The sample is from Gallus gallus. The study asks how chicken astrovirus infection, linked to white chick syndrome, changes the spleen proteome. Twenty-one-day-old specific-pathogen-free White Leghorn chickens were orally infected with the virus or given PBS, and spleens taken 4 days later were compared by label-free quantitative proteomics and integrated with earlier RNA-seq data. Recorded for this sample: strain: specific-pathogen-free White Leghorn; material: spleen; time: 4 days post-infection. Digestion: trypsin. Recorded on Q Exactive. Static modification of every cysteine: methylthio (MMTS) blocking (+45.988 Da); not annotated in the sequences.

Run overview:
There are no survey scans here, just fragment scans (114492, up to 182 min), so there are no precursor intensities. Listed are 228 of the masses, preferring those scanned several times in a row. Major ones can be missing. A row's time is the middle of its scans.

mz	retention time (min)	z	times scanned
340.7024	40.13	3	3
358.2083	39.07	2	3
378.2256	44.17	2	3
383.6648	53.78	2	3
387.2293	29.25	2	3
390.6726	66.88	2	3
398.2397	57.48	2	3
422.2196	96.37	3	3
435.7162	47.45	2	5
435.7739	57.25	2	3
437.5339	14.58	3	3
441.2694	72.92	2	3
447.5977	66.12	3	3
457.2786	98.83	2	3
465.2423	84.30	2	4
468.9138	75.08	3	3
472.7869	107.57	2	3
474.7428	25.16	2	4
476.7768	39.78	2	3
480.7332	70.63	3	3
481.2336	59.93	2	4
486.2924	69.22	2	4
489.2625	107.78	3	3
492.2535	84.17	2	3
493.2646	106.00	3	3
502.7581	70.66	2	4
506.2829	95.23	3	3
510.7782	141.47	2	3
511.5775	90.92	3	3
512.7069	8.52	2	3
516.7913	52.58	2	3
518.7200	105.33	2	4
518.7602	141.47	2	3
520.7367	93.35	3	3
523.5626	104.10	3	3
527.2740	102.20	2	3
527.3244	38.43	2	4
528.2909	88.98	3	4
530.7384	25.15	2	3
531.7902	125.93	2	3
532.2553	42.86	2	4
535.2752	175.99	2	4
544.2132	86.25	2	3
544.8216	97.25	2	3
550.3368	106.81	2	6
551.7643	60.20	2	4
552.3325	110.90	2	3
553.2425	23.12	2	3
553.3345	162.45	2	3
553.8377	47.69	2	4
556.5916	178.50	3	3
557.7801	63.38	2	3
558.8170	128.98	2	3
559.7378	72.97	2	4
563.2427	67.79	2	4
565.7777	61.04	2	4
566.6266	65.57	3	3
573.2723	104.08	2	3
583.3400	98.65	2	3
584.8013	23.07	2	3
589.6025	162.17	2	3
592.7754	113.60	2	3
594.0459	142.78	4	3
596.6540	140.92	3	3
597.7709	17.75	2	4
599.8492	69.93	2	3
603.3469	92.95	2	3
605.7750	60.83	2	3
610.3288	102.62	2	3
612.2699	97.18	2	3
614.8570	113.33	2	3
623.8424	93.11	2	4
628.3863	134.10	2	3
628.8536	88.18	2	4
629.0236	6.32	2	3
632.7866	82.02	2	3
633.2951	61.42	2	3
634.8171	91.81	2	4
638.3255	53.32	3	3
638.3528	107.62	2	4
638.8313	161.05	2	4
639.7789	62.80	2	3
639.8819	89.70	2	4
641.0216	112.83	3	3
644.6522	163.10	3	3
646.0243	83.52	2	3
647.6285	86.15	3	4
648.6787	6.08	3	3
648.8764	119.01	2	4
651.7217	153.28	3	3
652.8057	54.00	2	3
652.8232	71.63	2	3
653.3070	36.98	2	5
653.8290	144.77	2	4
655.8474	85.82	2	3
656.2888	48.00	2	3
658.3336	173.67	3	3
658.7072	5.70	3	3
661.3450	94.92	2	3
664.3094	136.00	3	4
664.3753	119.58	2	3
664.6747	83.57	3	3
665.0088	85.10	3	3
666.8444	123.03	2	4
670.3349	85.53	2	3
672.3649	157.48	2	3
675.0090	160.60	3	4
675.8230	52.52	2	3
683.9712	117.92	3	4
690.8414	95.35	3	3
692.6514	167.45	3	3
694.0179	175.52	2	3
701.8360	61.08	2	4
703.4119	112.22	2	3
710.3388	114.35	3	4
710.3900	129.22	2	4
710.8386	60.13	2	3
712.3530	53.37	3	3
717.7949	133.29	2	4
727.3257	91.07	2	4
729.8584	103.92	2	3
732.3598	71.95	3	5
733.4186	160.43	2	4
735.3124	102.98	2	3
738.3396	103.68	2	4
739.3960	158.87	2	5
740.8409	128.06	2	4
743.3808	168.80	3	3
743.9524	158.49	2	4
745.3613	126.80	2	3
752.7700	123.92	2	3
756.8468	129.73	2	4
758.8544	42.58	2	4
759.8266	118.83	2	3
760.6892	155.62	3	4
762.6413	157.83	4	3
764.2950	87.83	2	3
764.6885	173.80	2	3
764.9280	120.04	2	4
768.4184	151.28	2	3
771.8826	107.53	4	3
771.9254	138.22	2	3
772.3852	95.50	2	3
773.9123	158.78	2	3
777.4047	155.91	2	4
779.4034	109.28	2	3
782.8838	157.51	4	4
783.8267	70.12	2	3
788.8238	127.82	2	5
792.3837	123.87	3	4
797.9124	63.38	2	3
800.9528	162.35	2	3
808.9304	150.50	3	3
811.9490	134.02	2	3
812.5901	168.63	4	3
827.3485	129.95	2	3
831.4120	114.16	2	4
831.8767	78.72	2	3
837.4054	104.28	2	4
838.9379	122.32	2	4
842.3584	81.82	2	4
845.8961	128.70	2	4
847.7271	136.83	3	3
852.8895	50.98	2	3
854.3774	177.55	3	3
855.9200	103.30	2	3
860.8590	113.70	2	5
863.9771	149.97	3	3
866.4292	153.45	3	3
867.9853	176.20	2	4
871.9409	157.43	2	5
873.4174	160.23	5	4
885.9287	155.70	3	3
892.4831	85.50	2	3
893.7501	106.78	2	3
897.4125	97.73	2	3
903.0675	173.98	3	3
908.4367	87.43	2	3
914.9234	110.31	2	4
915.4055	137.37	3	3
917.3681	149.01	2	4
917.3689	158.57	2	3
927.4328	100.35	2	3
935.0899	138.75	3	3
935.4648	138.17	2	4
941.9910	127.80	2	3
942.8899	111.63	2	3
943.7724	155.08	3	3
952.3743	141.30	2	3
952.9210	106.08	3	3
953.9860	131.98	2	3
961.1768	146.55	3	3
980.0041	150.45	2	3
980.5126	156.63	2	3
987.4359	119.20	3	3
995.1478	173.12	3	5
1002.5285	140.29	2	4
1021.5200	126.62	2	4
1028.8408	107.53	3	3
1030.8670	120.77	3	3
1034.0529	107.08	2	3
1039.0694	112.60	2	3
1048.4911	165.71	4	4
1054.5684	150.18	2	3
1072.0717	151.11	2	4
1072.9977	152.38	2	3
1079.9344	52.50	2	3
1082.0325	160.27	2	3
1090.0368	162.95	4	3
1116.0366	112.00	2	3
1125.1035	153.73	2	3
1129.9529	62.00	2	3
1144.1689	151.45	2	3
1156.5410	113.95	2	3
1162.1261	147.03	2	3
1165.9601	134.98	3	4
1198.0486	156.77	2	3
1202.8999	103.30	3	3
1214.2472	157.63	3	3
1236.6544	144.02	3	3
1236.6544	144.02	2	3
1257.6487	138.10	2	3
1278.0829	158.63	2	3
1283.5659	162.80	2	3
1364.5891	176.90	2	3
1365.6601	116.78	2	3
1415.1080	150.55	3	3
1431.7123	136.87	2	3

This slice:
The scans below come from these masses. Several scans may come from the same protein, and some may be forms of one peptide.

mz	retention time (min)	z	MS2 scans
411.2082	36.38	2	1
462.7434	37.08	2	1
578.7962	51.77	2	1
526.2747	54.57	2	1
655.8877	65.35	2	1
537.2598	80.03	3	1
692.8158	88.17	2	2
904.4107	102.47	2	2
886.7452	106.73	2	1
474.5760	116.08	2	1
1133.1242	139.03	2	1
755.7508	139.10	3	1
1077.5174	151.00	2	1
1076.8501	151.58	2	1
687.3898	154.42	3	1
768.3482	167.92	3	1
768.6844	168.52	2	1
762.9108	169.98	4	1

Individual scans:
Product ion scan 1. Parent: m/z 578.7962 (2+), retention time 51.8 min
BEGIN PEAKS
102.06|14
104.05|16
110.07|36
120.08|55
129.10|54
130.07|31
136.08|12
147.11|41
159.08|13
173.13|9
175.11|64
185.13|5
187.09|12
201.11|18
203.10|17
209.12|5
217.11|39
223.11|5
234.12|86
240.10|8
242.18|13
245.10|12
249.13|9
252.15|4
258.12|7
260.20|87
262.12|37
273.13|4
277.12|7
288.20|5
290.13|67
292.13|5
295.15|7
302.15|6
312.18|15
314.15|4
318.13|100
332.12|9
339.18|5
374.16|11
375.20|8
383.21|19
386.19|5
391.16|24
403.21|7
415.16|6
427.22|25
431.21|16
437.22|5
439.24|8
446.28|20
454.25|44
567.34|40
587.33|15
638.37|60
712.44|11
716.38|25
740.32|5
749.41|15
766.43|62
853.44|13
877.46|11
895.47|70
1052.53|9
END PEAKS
Ion assignments: nothing assigned
Plausible peptides: no confident match

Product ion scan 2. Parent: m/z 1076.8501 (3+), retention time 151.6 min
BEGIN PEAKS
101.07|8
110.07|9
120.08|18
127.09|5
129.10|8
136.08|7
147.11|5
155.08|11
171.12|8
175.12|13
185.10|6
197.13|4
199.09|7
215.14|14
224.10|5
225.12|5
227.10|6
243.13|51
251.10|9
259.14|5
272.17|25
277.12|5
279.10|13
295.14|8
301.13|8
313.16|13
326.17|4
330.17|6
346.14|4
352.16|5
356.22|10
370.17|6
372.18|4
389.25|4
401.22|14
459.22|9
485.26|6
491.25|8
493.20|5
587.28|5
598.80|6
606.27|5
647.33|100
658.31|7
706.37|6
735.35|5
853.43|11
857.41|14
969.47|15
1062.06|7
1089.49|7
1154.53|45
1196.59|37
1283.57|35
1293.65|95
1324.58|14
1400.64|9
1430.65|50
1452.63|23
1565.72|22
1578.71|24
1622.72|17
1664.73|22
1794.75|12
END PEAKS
Ion assignments:
| m/z | ion |
|---|---|
| 101.07 | Imm-Q |
| 110.07 | Imm-H |
| 120.08 | Imm-F |
| 127.09 | internal GP-CO |
| 136.08 | Imm-Y |
| 155.08 | internal GP |
| 175.12 | y1 |
| 215.14 | internal IE-CO |
| 225.12 | internal IE-H2O |
| 227.10 | internal PE |
| 243.13 | internal IE |
| 251.10 | a2 |
| 272.17 | y2 |
| 279.10 | b2 |
| 301.13 | internal HY |
| 370.17 | internal GPSQ |
| 401.22 | y3 |
| 587.28 | y5 |
| 598.80 | y11++ |
| 647.33 | y12++ |
| 658.31 | y6 |
| 857.41 | y8 |
| 1196.59 | y11 |
| 1293.65 | y12 |
| 1324.58 | b11 |
| 1452.63 | b12 |
| 1565.72 | b13 |
| 1622.72 | b14 |
Plausible peptides:
* DYLGDFIEHYAQLGPSQPPELAQAADEPR picked at isotope +1 - 90%

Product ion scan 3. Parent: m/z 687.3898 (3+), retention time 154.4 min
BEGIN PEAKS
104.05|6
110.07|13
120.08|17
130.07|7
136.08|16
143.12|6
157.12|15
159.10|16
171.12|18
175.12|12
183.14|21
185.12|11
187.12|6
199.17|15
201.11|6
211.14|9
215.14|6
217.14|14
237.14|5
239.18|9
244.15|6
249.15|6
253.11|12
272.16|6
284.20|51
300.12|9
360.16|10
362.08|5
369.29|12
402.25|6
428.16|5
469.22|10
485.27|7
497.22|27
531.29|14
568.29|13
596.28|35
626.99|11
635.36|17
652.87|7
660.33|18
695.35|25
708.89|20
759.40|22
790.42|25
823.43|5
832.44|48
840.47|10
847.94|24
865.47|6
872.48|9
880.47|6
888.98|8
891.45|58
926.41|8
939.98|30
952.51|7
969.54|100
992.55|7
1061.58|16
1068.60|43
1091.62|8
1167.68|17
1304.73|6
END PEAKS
Ion assignments:
| m/z | ion |
|---|---|
| 110.07 | Imm-H |
| 120.08 | Imm-F |
| 143.12 | a2 |
| 171.12 | b2 |
| 175.12 | y1 |
| 211.14 | internal IP |
| 237.14 | internal HV |
| 284.20 | b3 |
| 402.25 | y3 |
| 485.27 | y8++ |
| 497.22 | internal PFDH |
| 531.29 | y4 |
| 596.28 | internal PFDHV |
| 652.87 | y11++ |
| 660.33 | y5 |
| 695.35 | internal PFDHVV |
| 759.40 | y6 |
| 823.43 | y14-H2O++ |
| 832.44 | y14++ |
| 872.48 | y7 |
| 880.47 | y15-NH3++ |
| 888.98 | y15++ |
| 952.51 | y8-NH3 |
| 969.54 | y8 |
| 992.55 | b9 |
| 1068.60 | y9 |
| 1091.62 | b10 |
| 1167.68 | y10 |
| 1304.73 | y11 |
Plausible peptides:
* LGLIPFDHVVPLVEEINR - 99%

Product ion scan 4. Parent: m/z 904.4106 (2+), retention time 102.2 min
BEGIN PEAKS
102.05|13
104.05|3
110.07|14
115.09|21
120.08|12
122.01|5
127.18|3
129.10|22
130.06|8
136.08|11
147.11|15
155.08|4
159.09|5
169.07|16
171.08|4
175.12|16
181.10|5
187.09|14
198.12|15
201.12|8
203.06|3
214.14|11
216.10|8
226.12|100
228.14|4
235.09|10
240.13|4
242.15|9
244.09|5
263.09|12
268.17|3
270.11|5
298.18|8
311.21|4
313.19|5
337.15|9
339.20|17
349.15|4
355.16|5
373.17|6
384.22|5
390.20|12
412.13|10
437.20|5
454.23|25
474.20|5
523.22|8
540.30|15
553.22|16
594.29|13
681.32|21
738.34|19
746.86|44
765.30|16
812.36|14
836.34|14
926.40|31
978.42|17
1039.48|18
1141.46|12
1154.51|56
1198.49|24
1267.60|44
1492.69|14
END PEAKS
Ion assignments:
| m/z | ion |
|---|---|
| 102.05 | a1 |
| 104.05 | Imm-M |
| 120.08 | Imm-F |
| 147.11 | y1 |
| 337.15 | internal EPQ-H2O |
| 339.20 | internal PQI |
| 355.16 | internal EPQ |
| 373.17 | y3-NH3 |
| 390.20 | y3 |
| 454.23 | internal PQID |
| 523.22 | b5-H2O |
| 594.29 | y5 |
| 681.32 | y6 |
| 738.34 | y13-NH3++ |
| 746.86 | y13++ |
| 812.36 | y7 |
| 926.40 | y8 |
| 1039.48 | y9 |
| 1154.51 | y10 |
| 1267.60 | y11 |
| 1492.69 | y13 |
Plausible peptides:
* EGEPQIDINMSGFNEK - 99%

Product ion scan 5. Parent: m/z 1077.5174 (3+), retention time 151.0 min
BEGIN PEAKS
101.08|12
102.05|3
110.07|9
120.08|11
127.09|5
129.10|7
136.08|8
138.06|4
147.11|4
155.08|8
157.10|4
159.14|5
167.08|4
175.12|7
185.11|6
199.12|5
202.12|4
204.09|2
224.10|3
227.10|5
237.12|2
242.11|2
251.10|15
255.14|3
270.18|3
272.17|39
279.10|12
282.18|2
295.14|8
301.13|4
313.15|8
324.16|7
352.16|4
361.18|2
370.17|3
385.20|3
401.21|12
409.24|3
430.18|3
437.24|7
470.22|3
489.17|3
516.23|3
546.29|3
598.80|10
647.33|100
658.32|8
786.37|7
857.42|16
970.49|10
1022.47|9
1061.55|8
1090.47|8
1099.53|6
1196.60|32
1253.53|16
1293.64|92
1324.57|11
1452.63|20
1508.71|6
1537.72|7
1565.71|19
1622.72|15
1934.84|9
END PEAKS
Ion assignments:
| m/z | ion |
|---|---|
| 110.07 | Imm-H |
| 120.08 | Imm-F |
| 127.09 | internal GP-CO |
| 136.08 | Imm-Y |
| 155.08 | internal GP |
| 175.12 | y1 |
| 224.10 | internal GPS-H2O |
| 227.10 | internal PE |
| 242.11 | internal GPS |
| 251.10 | a2 |
| 255.14 | y2-NH3 |
| 272.17 | y2 |
| 279.10 | b2 |
| 295.14 | internal PSQ-H2O |
| 301.13 | internal HY |
| 313.15 | internal PSQ |
| 324.16 | internal PPE |
| 370.17 | internal GPSQ |
| 401.21 | y3 |
| 437.24 | internal PPEL |
| 516.23 | y4 |
| 598.80 | y11++ |
| 647.33 | y12++ |
| 658.32 | y6 |
| 786.37 | y7 |
| 857.42 | y8 |
| 970.49 | y9 |
| 1090.47 | b9 |
| 1099.53 | y10 |
| 1196.60 | y11 |
| 1253.53 | b10 |
| 1293.64 | y12 |
| 1324.57 | b11 |
| 1452.63 | b12 |
| 1508.71 | y14 |
| 1537.72 | a13 |
| 1565.71 | b13 |
| 1622.72 | b14 |
Plausible peptides:
* DYLGDFIEHYAQLGPSQPPELAQAADEPR picked at isotope +3 - 99%

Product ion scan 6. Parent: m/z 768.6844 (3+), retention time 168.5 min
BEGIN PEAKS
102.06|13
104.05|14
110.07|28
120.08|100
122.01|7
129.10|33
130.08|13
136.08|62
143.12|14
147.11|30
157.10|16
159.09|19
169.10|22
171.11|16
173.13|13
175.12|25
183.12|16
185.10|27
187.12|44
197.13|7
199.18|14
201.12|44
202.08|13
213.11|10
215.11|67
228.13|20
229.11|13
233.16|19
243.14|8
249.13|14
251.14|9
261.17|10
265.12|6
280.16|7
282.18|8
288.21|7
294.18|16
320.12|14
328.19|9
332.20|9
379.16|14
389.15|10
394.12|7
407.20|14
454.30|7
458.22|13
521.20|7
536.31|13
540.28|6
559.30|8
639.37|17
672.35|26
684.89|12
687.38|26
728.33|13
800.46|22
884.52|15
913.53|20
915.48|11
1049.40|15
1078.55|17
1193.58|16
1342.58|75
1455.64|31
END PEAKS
Ion assignments:
| m/z | ion |
|---|---|
| 102.06 | Imm-E |
| 110.07 | Imm-H |
| 120.08 | Imm-F |
| 129.10 | y1-H2O |
| 136.08 | Imm-Y |
| 147.11 | y1 |
| 294.18 | y2 |
| 320.12 | internal N(+0.98)GF |
| 328.19 | b3 |
| 536.31 | y4 |
| 728.33 | y11++ |
| 915.48 | y7 |
| 1078.55 | y8 |
| 1193.58 | y9 |
| 1342.58 | y10 |
| 1455.64 | y11 |
Plausible peptides:
* VDLNSN(+0.98)GFICDYELHELFK picked at isotope +1 - 75%
* VDLN(+0.98)SNGFICDYELHELFK picked at isotope +1 - 10%

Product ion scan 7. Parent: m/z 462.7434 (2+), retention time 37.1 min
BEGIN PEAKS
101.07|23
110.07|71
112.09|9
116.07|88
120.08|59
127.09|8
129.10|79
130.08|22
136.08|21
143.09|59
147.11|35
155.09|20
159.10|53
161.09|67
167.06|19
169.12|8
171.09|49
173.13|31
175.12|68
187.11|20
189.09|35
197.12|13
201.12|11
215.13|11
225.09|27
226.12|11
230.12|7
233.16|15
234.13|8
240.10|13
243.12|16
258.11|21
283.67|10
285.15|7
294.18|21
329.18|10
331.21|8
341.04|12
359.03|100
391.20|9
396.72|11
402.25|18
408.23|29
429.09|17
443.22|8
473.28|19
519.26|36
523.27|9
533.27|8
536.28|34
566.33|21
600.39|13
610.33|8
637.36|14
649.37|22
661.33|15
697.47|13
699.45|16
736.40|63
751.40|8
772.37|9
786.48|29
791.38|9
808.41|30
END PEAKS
Ion assignments:
| m/z | ion |
|---|---|
| 120.08 | Imm-F |
| 129.10 | y1-H2O |
| 147.11 | y1 |
| 161.09 | a2 |
| 189.09 | b2 |
| 294.18 | y2 |
| 329.18 | internal SIQ |
| 391.20 | y3-NH3 |
| 408.23 | y3 |
| 443.22 | internal SIQN |
| 519.26 | y4-NH3 |
| 536.28 | y4 |
| 649.37 | y5 |
| 736.40 | y6 |
Plausible peptides:
* STSIQNFK - 99%

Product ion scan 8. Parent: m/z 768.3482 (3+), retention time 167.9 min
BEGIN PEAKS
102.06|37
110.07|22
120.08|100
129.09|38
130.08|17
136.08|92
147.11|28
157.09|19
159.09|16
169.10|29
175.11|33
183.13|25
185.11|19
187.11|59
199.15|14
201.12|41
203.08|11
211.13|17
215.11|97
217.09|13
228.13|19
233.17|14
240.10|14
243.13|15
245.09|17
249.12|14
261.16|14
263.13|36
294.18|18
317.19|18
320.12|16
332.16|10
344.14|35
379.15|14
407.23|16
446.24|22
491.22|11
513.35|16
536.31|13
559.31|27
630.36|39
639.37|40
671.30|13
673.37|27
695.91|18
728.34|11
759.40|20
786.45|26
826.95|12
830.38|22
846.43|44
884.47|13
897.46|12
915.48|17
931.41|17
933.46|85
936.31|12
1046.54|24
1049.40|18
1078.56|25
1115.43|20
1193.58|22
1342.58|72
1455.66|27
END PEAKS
Ion assignments:
| m/z | ion |
|---|---|
| 102.06 | Imm-E |
| 110.07 | Imm-H |
| 120.08 | Imm-F |
| 136.08 | Imm-Y |
| 187.11 | a2 |
| 215.11 | b2 |
| 294.18 | y2 |
| 320.12 | internal N(+0.98)GF |
| 536.31 | y4 |
| 673.37 | y5 |
| 728.34 | y11++ |
| 786.45 | y6 |
| 830.38 | y13++ |
| 915.48 | y7 |
| 931.41 | y15++ |
| 1078.56 | y8 |
| 1193.58 | y9 |
| 1342.58 | y10 |
| 1455.66 | y11 |
Plausible peptides:
* VDLNSN(+0.98)GFICDYELHELFK - 90%

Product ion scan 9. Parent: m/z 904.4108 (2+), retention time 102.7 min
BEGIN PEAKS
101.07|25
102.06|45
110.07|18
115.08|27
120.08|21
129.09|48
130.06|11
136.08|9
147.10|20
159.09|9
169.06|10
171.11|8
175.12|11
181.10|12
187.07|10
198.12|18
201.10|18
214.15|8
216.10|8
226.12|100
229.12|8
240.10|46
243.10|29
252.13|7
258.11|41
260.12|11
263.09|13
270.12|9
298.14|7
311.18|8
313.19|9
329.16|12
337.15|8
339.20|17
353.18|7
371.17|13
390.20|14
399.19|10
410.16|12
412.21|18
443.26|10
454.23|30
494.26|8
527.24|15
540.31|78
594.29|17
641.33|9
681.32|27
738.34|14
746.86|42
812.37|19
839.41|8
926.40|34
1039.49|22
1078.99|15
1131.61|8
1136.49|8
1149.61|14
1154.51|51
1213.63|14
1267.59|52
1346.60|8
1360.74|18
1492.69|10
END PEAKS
The same precursor as scan 4. Recurring here: scan 4's y6, y7, y8, y9, y10, y11, y13 and y13++.
Ion assignments:
| m/z | ion |
|---|---|
| 101.07 | Imm-Q |
| 102.06 | a1 |
| 120.08 | Imm-F |
| 169.06 | b2-H2O |
| 187.07 | b2 |
| 339.20 | internal PQI |
| 390.20 | y3 |
| 454.23 | internal PQID |
| 594.29 | y5 |
| 681.32 | y6 |
| 738.34 | y13-NH3++ |
| 746.86 | y13++ |
| 812.37 | y7 |
| 926.40 | y8 |
| 1039.49 | y9 |
| 1136.49 | y10-H2O |
| 1154.51 | y10 |
| 1267.59 | y11 |
| 1492.69 | y13 |
Plausible peptides:
* EGEPQIDINMSGFNEK - 99%

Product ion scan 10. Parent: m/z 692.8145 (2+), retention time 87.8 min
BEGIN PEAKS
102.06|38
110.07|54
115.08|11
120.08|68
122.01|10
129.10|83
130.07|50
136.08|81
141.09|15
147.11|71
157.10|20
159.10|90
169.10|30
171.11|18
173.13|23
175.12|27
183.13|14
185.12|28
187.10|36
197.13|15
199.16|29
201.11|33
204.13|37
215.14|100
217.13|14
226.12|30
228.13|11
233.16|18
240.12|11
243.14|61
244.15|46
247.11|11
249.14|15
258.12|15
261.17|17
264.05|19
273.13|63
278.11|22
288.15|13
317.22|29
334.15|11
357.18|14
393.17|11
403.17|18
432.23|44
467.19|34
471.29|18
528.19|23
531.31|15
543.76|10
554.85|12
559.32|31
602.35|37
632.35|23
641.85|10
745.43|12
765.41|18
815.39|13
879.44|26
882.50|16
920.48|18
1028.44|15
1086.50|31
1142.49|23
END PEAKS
Ion assignments:
| m/z | ion |
|---|---|
| 102.06 | Imm-E |
| 136.08 | Imm-Y |
| 147.11 | y1 |
| 204.13 | y2 |
| 215.14 | a2 |
| 243.14 | b2 |
| 317.22 | y3 |
| 357.18 | b3 |
| 531.31 | y5 |
| 602.35 | y6 |
| 765.41 | y7 |
| 1142.49 | y10 |
Plausible peptides:
* LENCNYAVDLGK - 99%

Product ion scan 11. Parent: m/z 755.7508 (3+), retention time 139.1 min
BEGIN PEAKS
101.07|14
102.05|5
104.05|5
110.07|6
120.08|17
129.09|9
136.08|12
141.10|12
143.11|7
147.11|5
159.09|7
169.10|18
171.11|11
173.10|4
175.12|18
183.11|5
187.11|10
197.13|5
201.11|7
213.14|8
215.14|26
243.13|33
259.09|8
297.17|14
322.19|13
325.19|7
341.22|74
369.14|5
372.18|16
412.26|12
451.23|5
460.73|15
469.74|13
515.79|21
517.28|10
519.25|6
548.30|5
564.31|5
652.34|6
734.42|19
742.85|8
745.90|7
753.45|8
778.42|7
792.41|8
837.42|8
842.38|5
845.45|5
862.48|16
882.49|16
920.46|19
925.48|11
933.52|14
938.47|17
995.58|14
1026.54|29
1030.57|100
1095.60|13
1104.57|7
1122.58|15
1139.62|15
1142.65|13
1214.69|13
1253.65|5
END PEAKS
Ion assignments:
| m/z | ion |
|---|---|
| 101.07 | Imm-Q |
| 120.08 | Imm-F |
| 175.12 | y1 |
| 322.19 | y2 |
| 325.19 | b4 |
| 412.26 | internal QGLI |
| 451.23 | y3 |
| 515.79 | y9++ |
| 564.31 | y4 |
| 652.34 | b8 |
| 734.42 | y6 |
| 837.42 | b10 |
| 845.45 | y7-NH3 |
| 862.48 | y7 |
| 920.46 | b11-H2O |
| 933.52 | y8 |
| 938.47 | b11 |
| 1030.57 | y9 |
| 1095.60 | y22-H2O++ |
| 1104.57 | b13-H2O |
| 1122.58 | b13 |
| 1214.69 | y11 |
Plausible peptides:
* GPGLGAAQGQTIALPAQGLIEFR - 99%

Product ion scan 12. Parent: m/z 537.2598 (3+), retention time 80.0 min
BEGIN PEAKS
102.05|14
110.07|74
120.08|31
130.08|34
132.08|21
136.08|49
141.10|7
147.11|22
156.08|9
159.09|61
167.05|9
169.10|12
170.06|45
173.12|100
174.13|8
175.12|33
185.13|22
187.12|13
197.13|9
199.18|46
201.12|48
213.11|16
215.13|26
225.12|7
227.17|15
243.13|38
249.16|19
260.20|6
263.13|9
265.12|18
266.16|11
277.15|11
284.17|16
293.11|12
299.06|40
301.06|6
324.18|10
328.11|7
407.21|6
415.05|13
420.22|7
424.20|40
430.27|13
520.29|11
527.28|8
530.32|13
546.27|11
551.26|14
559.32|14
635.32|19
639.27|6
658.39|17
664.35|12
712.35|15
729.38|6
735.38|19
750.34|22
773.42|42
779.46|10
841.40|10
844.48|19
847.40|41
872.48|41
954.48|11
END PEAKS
Ion assignments:
| m/z | ion |
|---|---|
| 110.07 | Imm-H |
| 120.08 | Imm-F |
| 147.11 | y1 |
| 159.09 | Imm-W |
| 284.17 | y2 |
| 527.28 | y4 |
| 546.27 | y9++ |
| 639.27 | b5-NH3 |
| 712.35 | y6 |
| 841.40 | y7 |
| 954.48 | y8 |
Plausible peptides:
* WANFHLENAGWHK - 99%

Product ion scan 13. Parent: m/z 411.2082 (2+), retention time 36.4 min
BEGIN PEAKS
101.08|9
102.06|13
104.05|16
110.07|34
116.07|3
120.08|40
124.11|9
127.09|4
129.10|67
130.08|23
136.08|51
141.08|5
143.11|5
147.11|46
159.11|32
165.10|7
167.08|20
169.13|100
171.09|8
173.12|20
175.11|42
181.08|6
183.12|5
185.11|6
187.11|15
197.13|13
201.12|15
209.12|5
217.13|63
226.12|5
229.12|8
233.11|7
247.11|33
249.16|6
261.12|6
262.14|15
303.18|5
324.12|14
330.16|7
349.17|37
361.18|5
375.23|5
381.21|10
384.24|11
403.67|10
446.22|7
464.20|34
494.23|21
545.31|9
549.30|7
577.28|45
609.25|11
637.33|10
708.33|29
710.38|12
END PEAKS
Ion assignments:
| m/z | ion |
|---|---|
| 104.05 | Imm-M |
| 147.11 | y1 |
| 262.14 | y2 |
| 349.17 | y3 |
| 464.20 | y4 |
| 577.28 | y5 |
| 708.33 | y6 |
Plausible peptides:
* LMIDSDK - 99%

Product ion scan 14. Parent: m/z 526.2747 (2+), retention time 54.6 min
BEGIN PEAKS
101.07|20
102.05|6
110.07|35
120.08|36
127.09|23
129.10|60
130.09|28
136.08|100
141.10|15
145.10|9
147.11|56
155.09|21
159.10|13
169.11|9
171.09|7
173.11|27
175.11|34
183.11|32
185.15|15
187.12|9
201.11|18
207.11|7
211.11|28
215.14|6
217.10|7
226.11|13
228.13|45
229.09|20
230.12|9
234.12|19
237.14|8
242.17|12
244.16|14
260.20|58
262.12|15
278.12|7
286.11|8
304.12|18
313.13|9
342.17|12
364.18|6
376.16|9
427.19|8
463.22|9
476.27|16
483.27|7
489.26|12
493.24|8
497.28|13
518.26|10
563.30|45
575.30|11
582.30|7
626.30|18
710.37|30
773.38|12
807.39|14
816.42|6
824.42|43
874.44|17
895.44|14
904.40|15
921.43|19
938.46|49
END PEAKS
Ion assignments:
| m/z | ion |
|---|---|
| 120.08 | Imm-F |
| 130.09 | y1-NH3 |
| 211.11 | b2-NH3 |
| 228.13 | b2 |
| 260.20 | y2 |
| 342.17 | b3 |
| 376.16 | internal NNF |
| 476.27 | y4 |
| 489.26 | b4 |
| 563.30 | y5 |
| 710.37 | y6 |
| 807.39 | y7-NH3 |
| 824.42 | y7 |
| 921.43 | y8-NH3 |
| 938.46 | y8 |
Plausible peptides:
* INNFSTDIK - 99%

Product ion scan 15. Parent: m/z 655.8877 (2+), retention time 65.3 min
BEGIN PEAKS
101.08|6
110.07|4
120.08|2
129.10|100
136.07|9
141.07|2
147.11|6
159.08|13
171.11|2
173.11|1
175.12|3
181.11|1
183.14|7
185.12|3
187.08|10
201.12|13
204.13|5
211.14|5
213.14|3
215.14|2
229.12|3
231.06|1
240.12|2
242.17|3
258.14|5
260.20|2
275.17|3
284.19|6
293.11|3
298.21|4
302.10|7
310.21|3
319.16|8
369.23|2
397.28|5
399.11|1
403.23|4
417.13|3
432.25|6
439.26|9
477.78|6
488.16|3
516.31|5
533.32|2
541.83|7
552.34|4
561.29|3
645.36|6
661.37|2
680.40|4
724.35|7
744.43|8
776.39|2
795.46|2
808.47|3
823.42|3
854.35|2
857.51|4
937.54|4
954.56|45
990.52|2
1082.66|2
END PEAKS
Ion assignments:
| m/z | ion |
|---|---|
| 129.10 | y1-H2O |
| 147.11 | y1 |
| 201.12 | a2 |
| 229.12 | b2 |
| 258.14 | y2-NH3 |
| 275.17 | y2 |
| 310.21 | internal PIV |
| 403.23 | y3 |
| 439.26 | internal PIVE |
| 477.78 | y8++ |
| 516.31 | y4 |
| 533.32 | y9-NH3++ |
| 541.83 | y9++ |
| 552.34 | internal PIVEI |
| 645.36 | y5 |
| 680.40 | internal PIVEIQ |
| 744.43 | y6 |
| 795.46 | b7 |
| 857.51 | y7 |
| 937.54 | y8-NH3 |
| 954.56 | y8 |
| 1082.66 | y9 |
Plausible peptides:
* DIKPIVEIQQK - 99%
Further peaks fit a co-eluting peptide: DADDAVYELDGK, 2+, precursor 655.79. Ions: y2 204.13, b3 302.10, y3 319.16, b4 417.13, y4 432.25, b5 488.16, y5 561.29, y6 724.35, y7 823.42

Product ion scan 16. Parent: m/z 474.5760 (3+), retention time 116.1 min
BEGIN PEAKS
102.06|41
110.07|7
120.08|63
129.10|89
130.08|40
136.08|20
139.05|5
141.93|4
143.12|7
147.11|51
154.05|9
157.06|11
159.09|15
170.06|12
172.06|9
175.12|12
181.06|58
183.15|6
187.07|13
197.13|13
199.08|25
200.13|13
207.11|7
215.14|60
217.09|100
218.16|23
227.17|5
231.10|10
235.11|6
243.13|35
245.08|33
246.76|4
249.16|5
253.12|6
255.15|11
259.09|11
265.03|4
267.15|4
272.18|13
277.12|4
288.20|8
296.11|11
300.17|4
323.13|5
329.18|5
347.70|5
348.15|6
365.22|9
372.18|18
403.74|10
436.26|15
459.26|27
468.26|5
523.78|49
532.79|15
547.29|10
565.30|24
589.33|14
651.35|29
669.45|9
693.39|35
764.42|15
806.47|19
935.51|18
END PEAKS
Ion assignments:
| m/z | ion |
|---|---|
| 102.06 | Imm-E |
| 120.08 | Imm-F |
| 129.10 | y1-H2O |
| 147.11 | y1 |
| 217.09 | a2 |
| 231.10 | internal EE-CO |
| 245.08 | b2 |
| 259.09 | internal EE |
| 329.18 | internal KEA |
| 348.15 | internal EAF |
| 365.22 | y3 |
| 372.18 | internal ELE |
| 403.74 | y7++ |
| 436.26 | y4 |
| 459.26 | y8-H2O++ |
| 468.26 | y8++ |
| 523.78 | y9-H2O++ |
| 532.79 | y9++ |
| 547.29 | y5-H2O |
| 565.30 | y5 |
| 589.33 | y10++ |
| 693.39 | y6 |
| 806.47 | y7 |
| 935.51 | y8 |
Plausible peptides:
* DELEELKEAFAK - 99%

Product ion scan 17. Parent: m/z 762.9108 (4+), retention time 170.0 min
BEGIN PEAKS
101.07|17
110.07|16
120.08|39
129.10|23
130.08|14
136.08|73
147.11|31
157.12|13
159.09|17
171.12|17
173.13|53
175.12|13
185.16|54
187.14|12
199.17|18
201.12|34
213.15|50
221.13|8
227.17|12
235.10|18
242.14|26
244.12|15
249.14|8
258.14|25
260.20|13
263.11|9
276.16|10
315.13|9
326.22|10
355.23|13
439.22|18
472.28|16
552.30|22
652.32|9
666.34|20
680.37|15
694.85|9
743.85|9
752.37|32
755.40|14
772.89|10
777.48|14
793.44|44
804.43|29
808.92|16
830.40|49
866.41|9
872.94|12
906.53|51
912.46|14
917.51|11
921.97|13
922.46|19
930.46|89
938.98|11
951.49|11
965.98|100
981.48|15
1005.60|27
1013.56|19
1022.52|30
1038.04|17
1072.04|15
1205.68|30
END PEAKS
Ion assignments:
| m/z | ion |
|---|---|
| 101.07 | Imm-Q |
| 110.07 | Imm-H |
| 129.10 | y1-H2O |
| 136.08 | Imm-Y |
| 147.11 | y1 |
| 173.13 | a2 |
| 227.17 | internal IL |
| 258.14 | b3 |
| 276.16 | y2 |
| 315.13 | internal QDA |
| 355.23 | internal ILQ |
| 439.22 | y3 |
| 552.30 | y4 |
| 666.34 | b12++ |
| 680.37 | y5 |
| 694.85 | b13++ |
| 743.85 | b14-NH3++ |
| 752.37 | b14++ |
| 793.44 | y6 |
| 804.43 | b8 |
| 808.92 | b15++ |
| 872.94 | b16++ |
| 906.53 | y7 |
| 930.46 | b17++ |
| 965.98 | b18++ |
| 1005.60 | y8 |
| 1022.52 | b19++ |
| 1072.04 | b20++ |
Plausible peptides:
* SLGVNPHVNHLYGDLQDALVILQLYEK - 99%

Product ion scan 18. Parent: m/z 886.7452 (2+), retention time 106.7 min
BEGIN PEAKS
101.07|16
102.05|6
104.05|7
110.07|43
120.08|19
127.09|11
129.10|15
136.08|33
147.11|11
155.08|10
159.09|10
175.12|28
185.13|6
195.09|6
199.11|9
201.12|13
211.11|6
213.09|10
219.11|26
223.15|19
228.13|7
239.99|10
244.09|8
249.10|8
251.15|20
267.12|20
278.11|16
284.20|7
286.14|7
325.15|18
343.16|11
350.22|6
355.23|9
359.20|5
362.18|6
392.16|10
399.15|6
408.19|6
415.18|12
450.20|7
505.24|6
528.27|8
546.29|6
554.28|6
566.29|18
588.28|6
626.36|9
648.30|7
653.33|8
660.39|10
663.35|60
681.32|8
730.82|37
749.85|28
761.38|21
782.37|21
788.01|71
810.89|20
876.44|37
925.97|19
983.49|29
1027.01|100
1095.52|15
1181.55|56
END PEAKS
Ion assignments: nothing assigned
Plausible peptides: no confident match

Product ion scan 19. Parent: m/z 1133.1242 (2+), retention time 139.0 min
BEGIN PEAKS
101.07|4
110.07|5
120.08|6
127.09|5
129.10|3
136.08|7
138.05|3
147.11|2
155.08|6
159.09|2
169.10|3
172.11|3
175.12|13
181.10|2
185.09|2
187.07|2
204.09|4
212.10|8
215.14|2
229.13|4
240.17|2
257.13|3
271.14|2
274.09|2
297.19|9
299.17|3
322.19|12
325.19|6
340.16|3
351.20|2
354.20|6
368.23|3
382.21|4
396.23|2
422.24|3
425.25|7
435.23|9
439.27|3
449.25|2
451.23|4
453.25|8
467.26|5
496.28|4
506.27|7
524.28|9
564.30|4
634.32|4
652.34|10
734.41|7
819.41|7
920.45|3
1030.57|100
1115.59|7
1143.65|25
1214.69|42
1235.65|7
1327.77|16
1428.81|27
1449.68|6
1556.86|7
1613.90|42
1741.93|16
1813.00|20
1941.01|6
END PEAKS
The same neutral mass as scan 11, at another charge and at about the same time. Recurring here: that scan's b8, y1, y2, y3, y4, y6, y9 and y11.
Ion assignments:
| m/z | ion |
|---|---|
| 101.07 | Imm-Q |
| 120.08 | Imm-F |
| 127.09 | a2 |
| 155.08 | b2 |
| 169.10 | internal PA |
| 175.12 | y1 |
| 212.10 | b3 |
| 215.14 | internal TI |
| 257.13 | internal AQG |
| 297.19 | a4 |
| 299.17 | internal QGL |
| 322.19 | y2 |
| 325.19 | b4 |
| 382.21 | b5 |
| 425.25 | a6 |
| 435.23 | b6-H2O |
| 451.23 | y3 |
| 453.25 | b6 |
| 467.26 | internal PAQGL |
| 496.28 | a7 |
| 506.27 | b7-H2O |
| 524.28 | b7 |
| 564.30 | y4 |
| 634.32 | b8-H2O |
| 652.34 | b8 |
| 734.41 | y6 |
| 819.41 | b10-H2O |
| 920.45 | b11-H2O |
| 1030.57 | y9 |
| 1143.65 | y10 |
| 1214.69 | y11 |
| 1235.65 | b14 |
| 1327.77 | y12 |
| 1428.81 | y13 |
| 1556.86 | y14 |
| 1613.90 | y15 |
| 1741.93 | y16 |
| 1813.00 | y17 |
Plausible peptides:
* GPGLGAAQGQTIALPAQGLIEFR - 99%

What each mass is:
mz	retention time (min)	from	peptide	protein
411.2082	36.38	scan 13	LMIDSDK	PLS3
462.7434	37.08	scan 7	STSIQNFK	PLS3
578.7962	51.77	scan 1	not assigned	-
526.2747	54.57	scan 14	INNFSTDIK	PLS3
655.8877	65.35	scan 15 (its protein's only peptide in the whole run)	DIKPIVEIQQK	FABP1 (rests on one peptide)
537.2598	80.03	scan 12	WANFHLENAGWHK	PLS3
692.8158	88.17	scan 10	LENCNYAVDLGK	PLS3
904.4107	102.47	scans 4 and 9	EGEPQIDINMSGFNEK	PLS3
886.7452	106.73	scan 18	not assigned	-
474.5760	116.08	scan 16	DELEELKEAFAK	PLS3
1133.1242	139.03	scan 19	GPGLGAAQGQTIALPAQGLIEFR	PURA
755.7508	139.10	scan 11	GPGLGAAQGQTIALPAQGLIEFR	PURA
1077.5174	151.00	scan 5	DYLGDFIEHYAQLGPSQPPELAQAADEPR picked at isotope +3	PURA
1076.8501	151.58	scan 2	DYLGDFIEHYAQLGPSQPPELAQAADEPR picked at isotope +1	PURA
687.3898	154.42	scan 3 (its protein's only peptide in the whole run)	LGLIPFDHVVPLVEEINR	C7orf26 (rests on one peptide)
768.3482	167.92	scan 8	VDLNSN(+0.98)GFICDYELHELFK	PLS3
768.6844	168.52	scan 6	VDLNSN(+0.98)GFICDYELHELFK picked at isotope +1 (uncertain)	PLS3
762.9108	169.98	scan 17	SLGVNPHVNHLYGDLQDALVILQLYEK	PLS3

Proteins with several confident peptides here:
- Scans 2, 5, 11 and 19: 2 peptides of Purine rich element binding protein A (PURA, A0A1D5PBN9). These scans cover residues 99-127 and 164-186 of its 327 residues.
- Scans 4, 6, 7, 8, 9, 10, 12, 13, 14, 16 and 17: 9 peptides of Plastin-3 (PLS3, A0A1D5PE96). These scans cover residues 10-40, 58-64, 274-295, 323-338, 416-442, 467-478 and 545-552 of its 637 residues.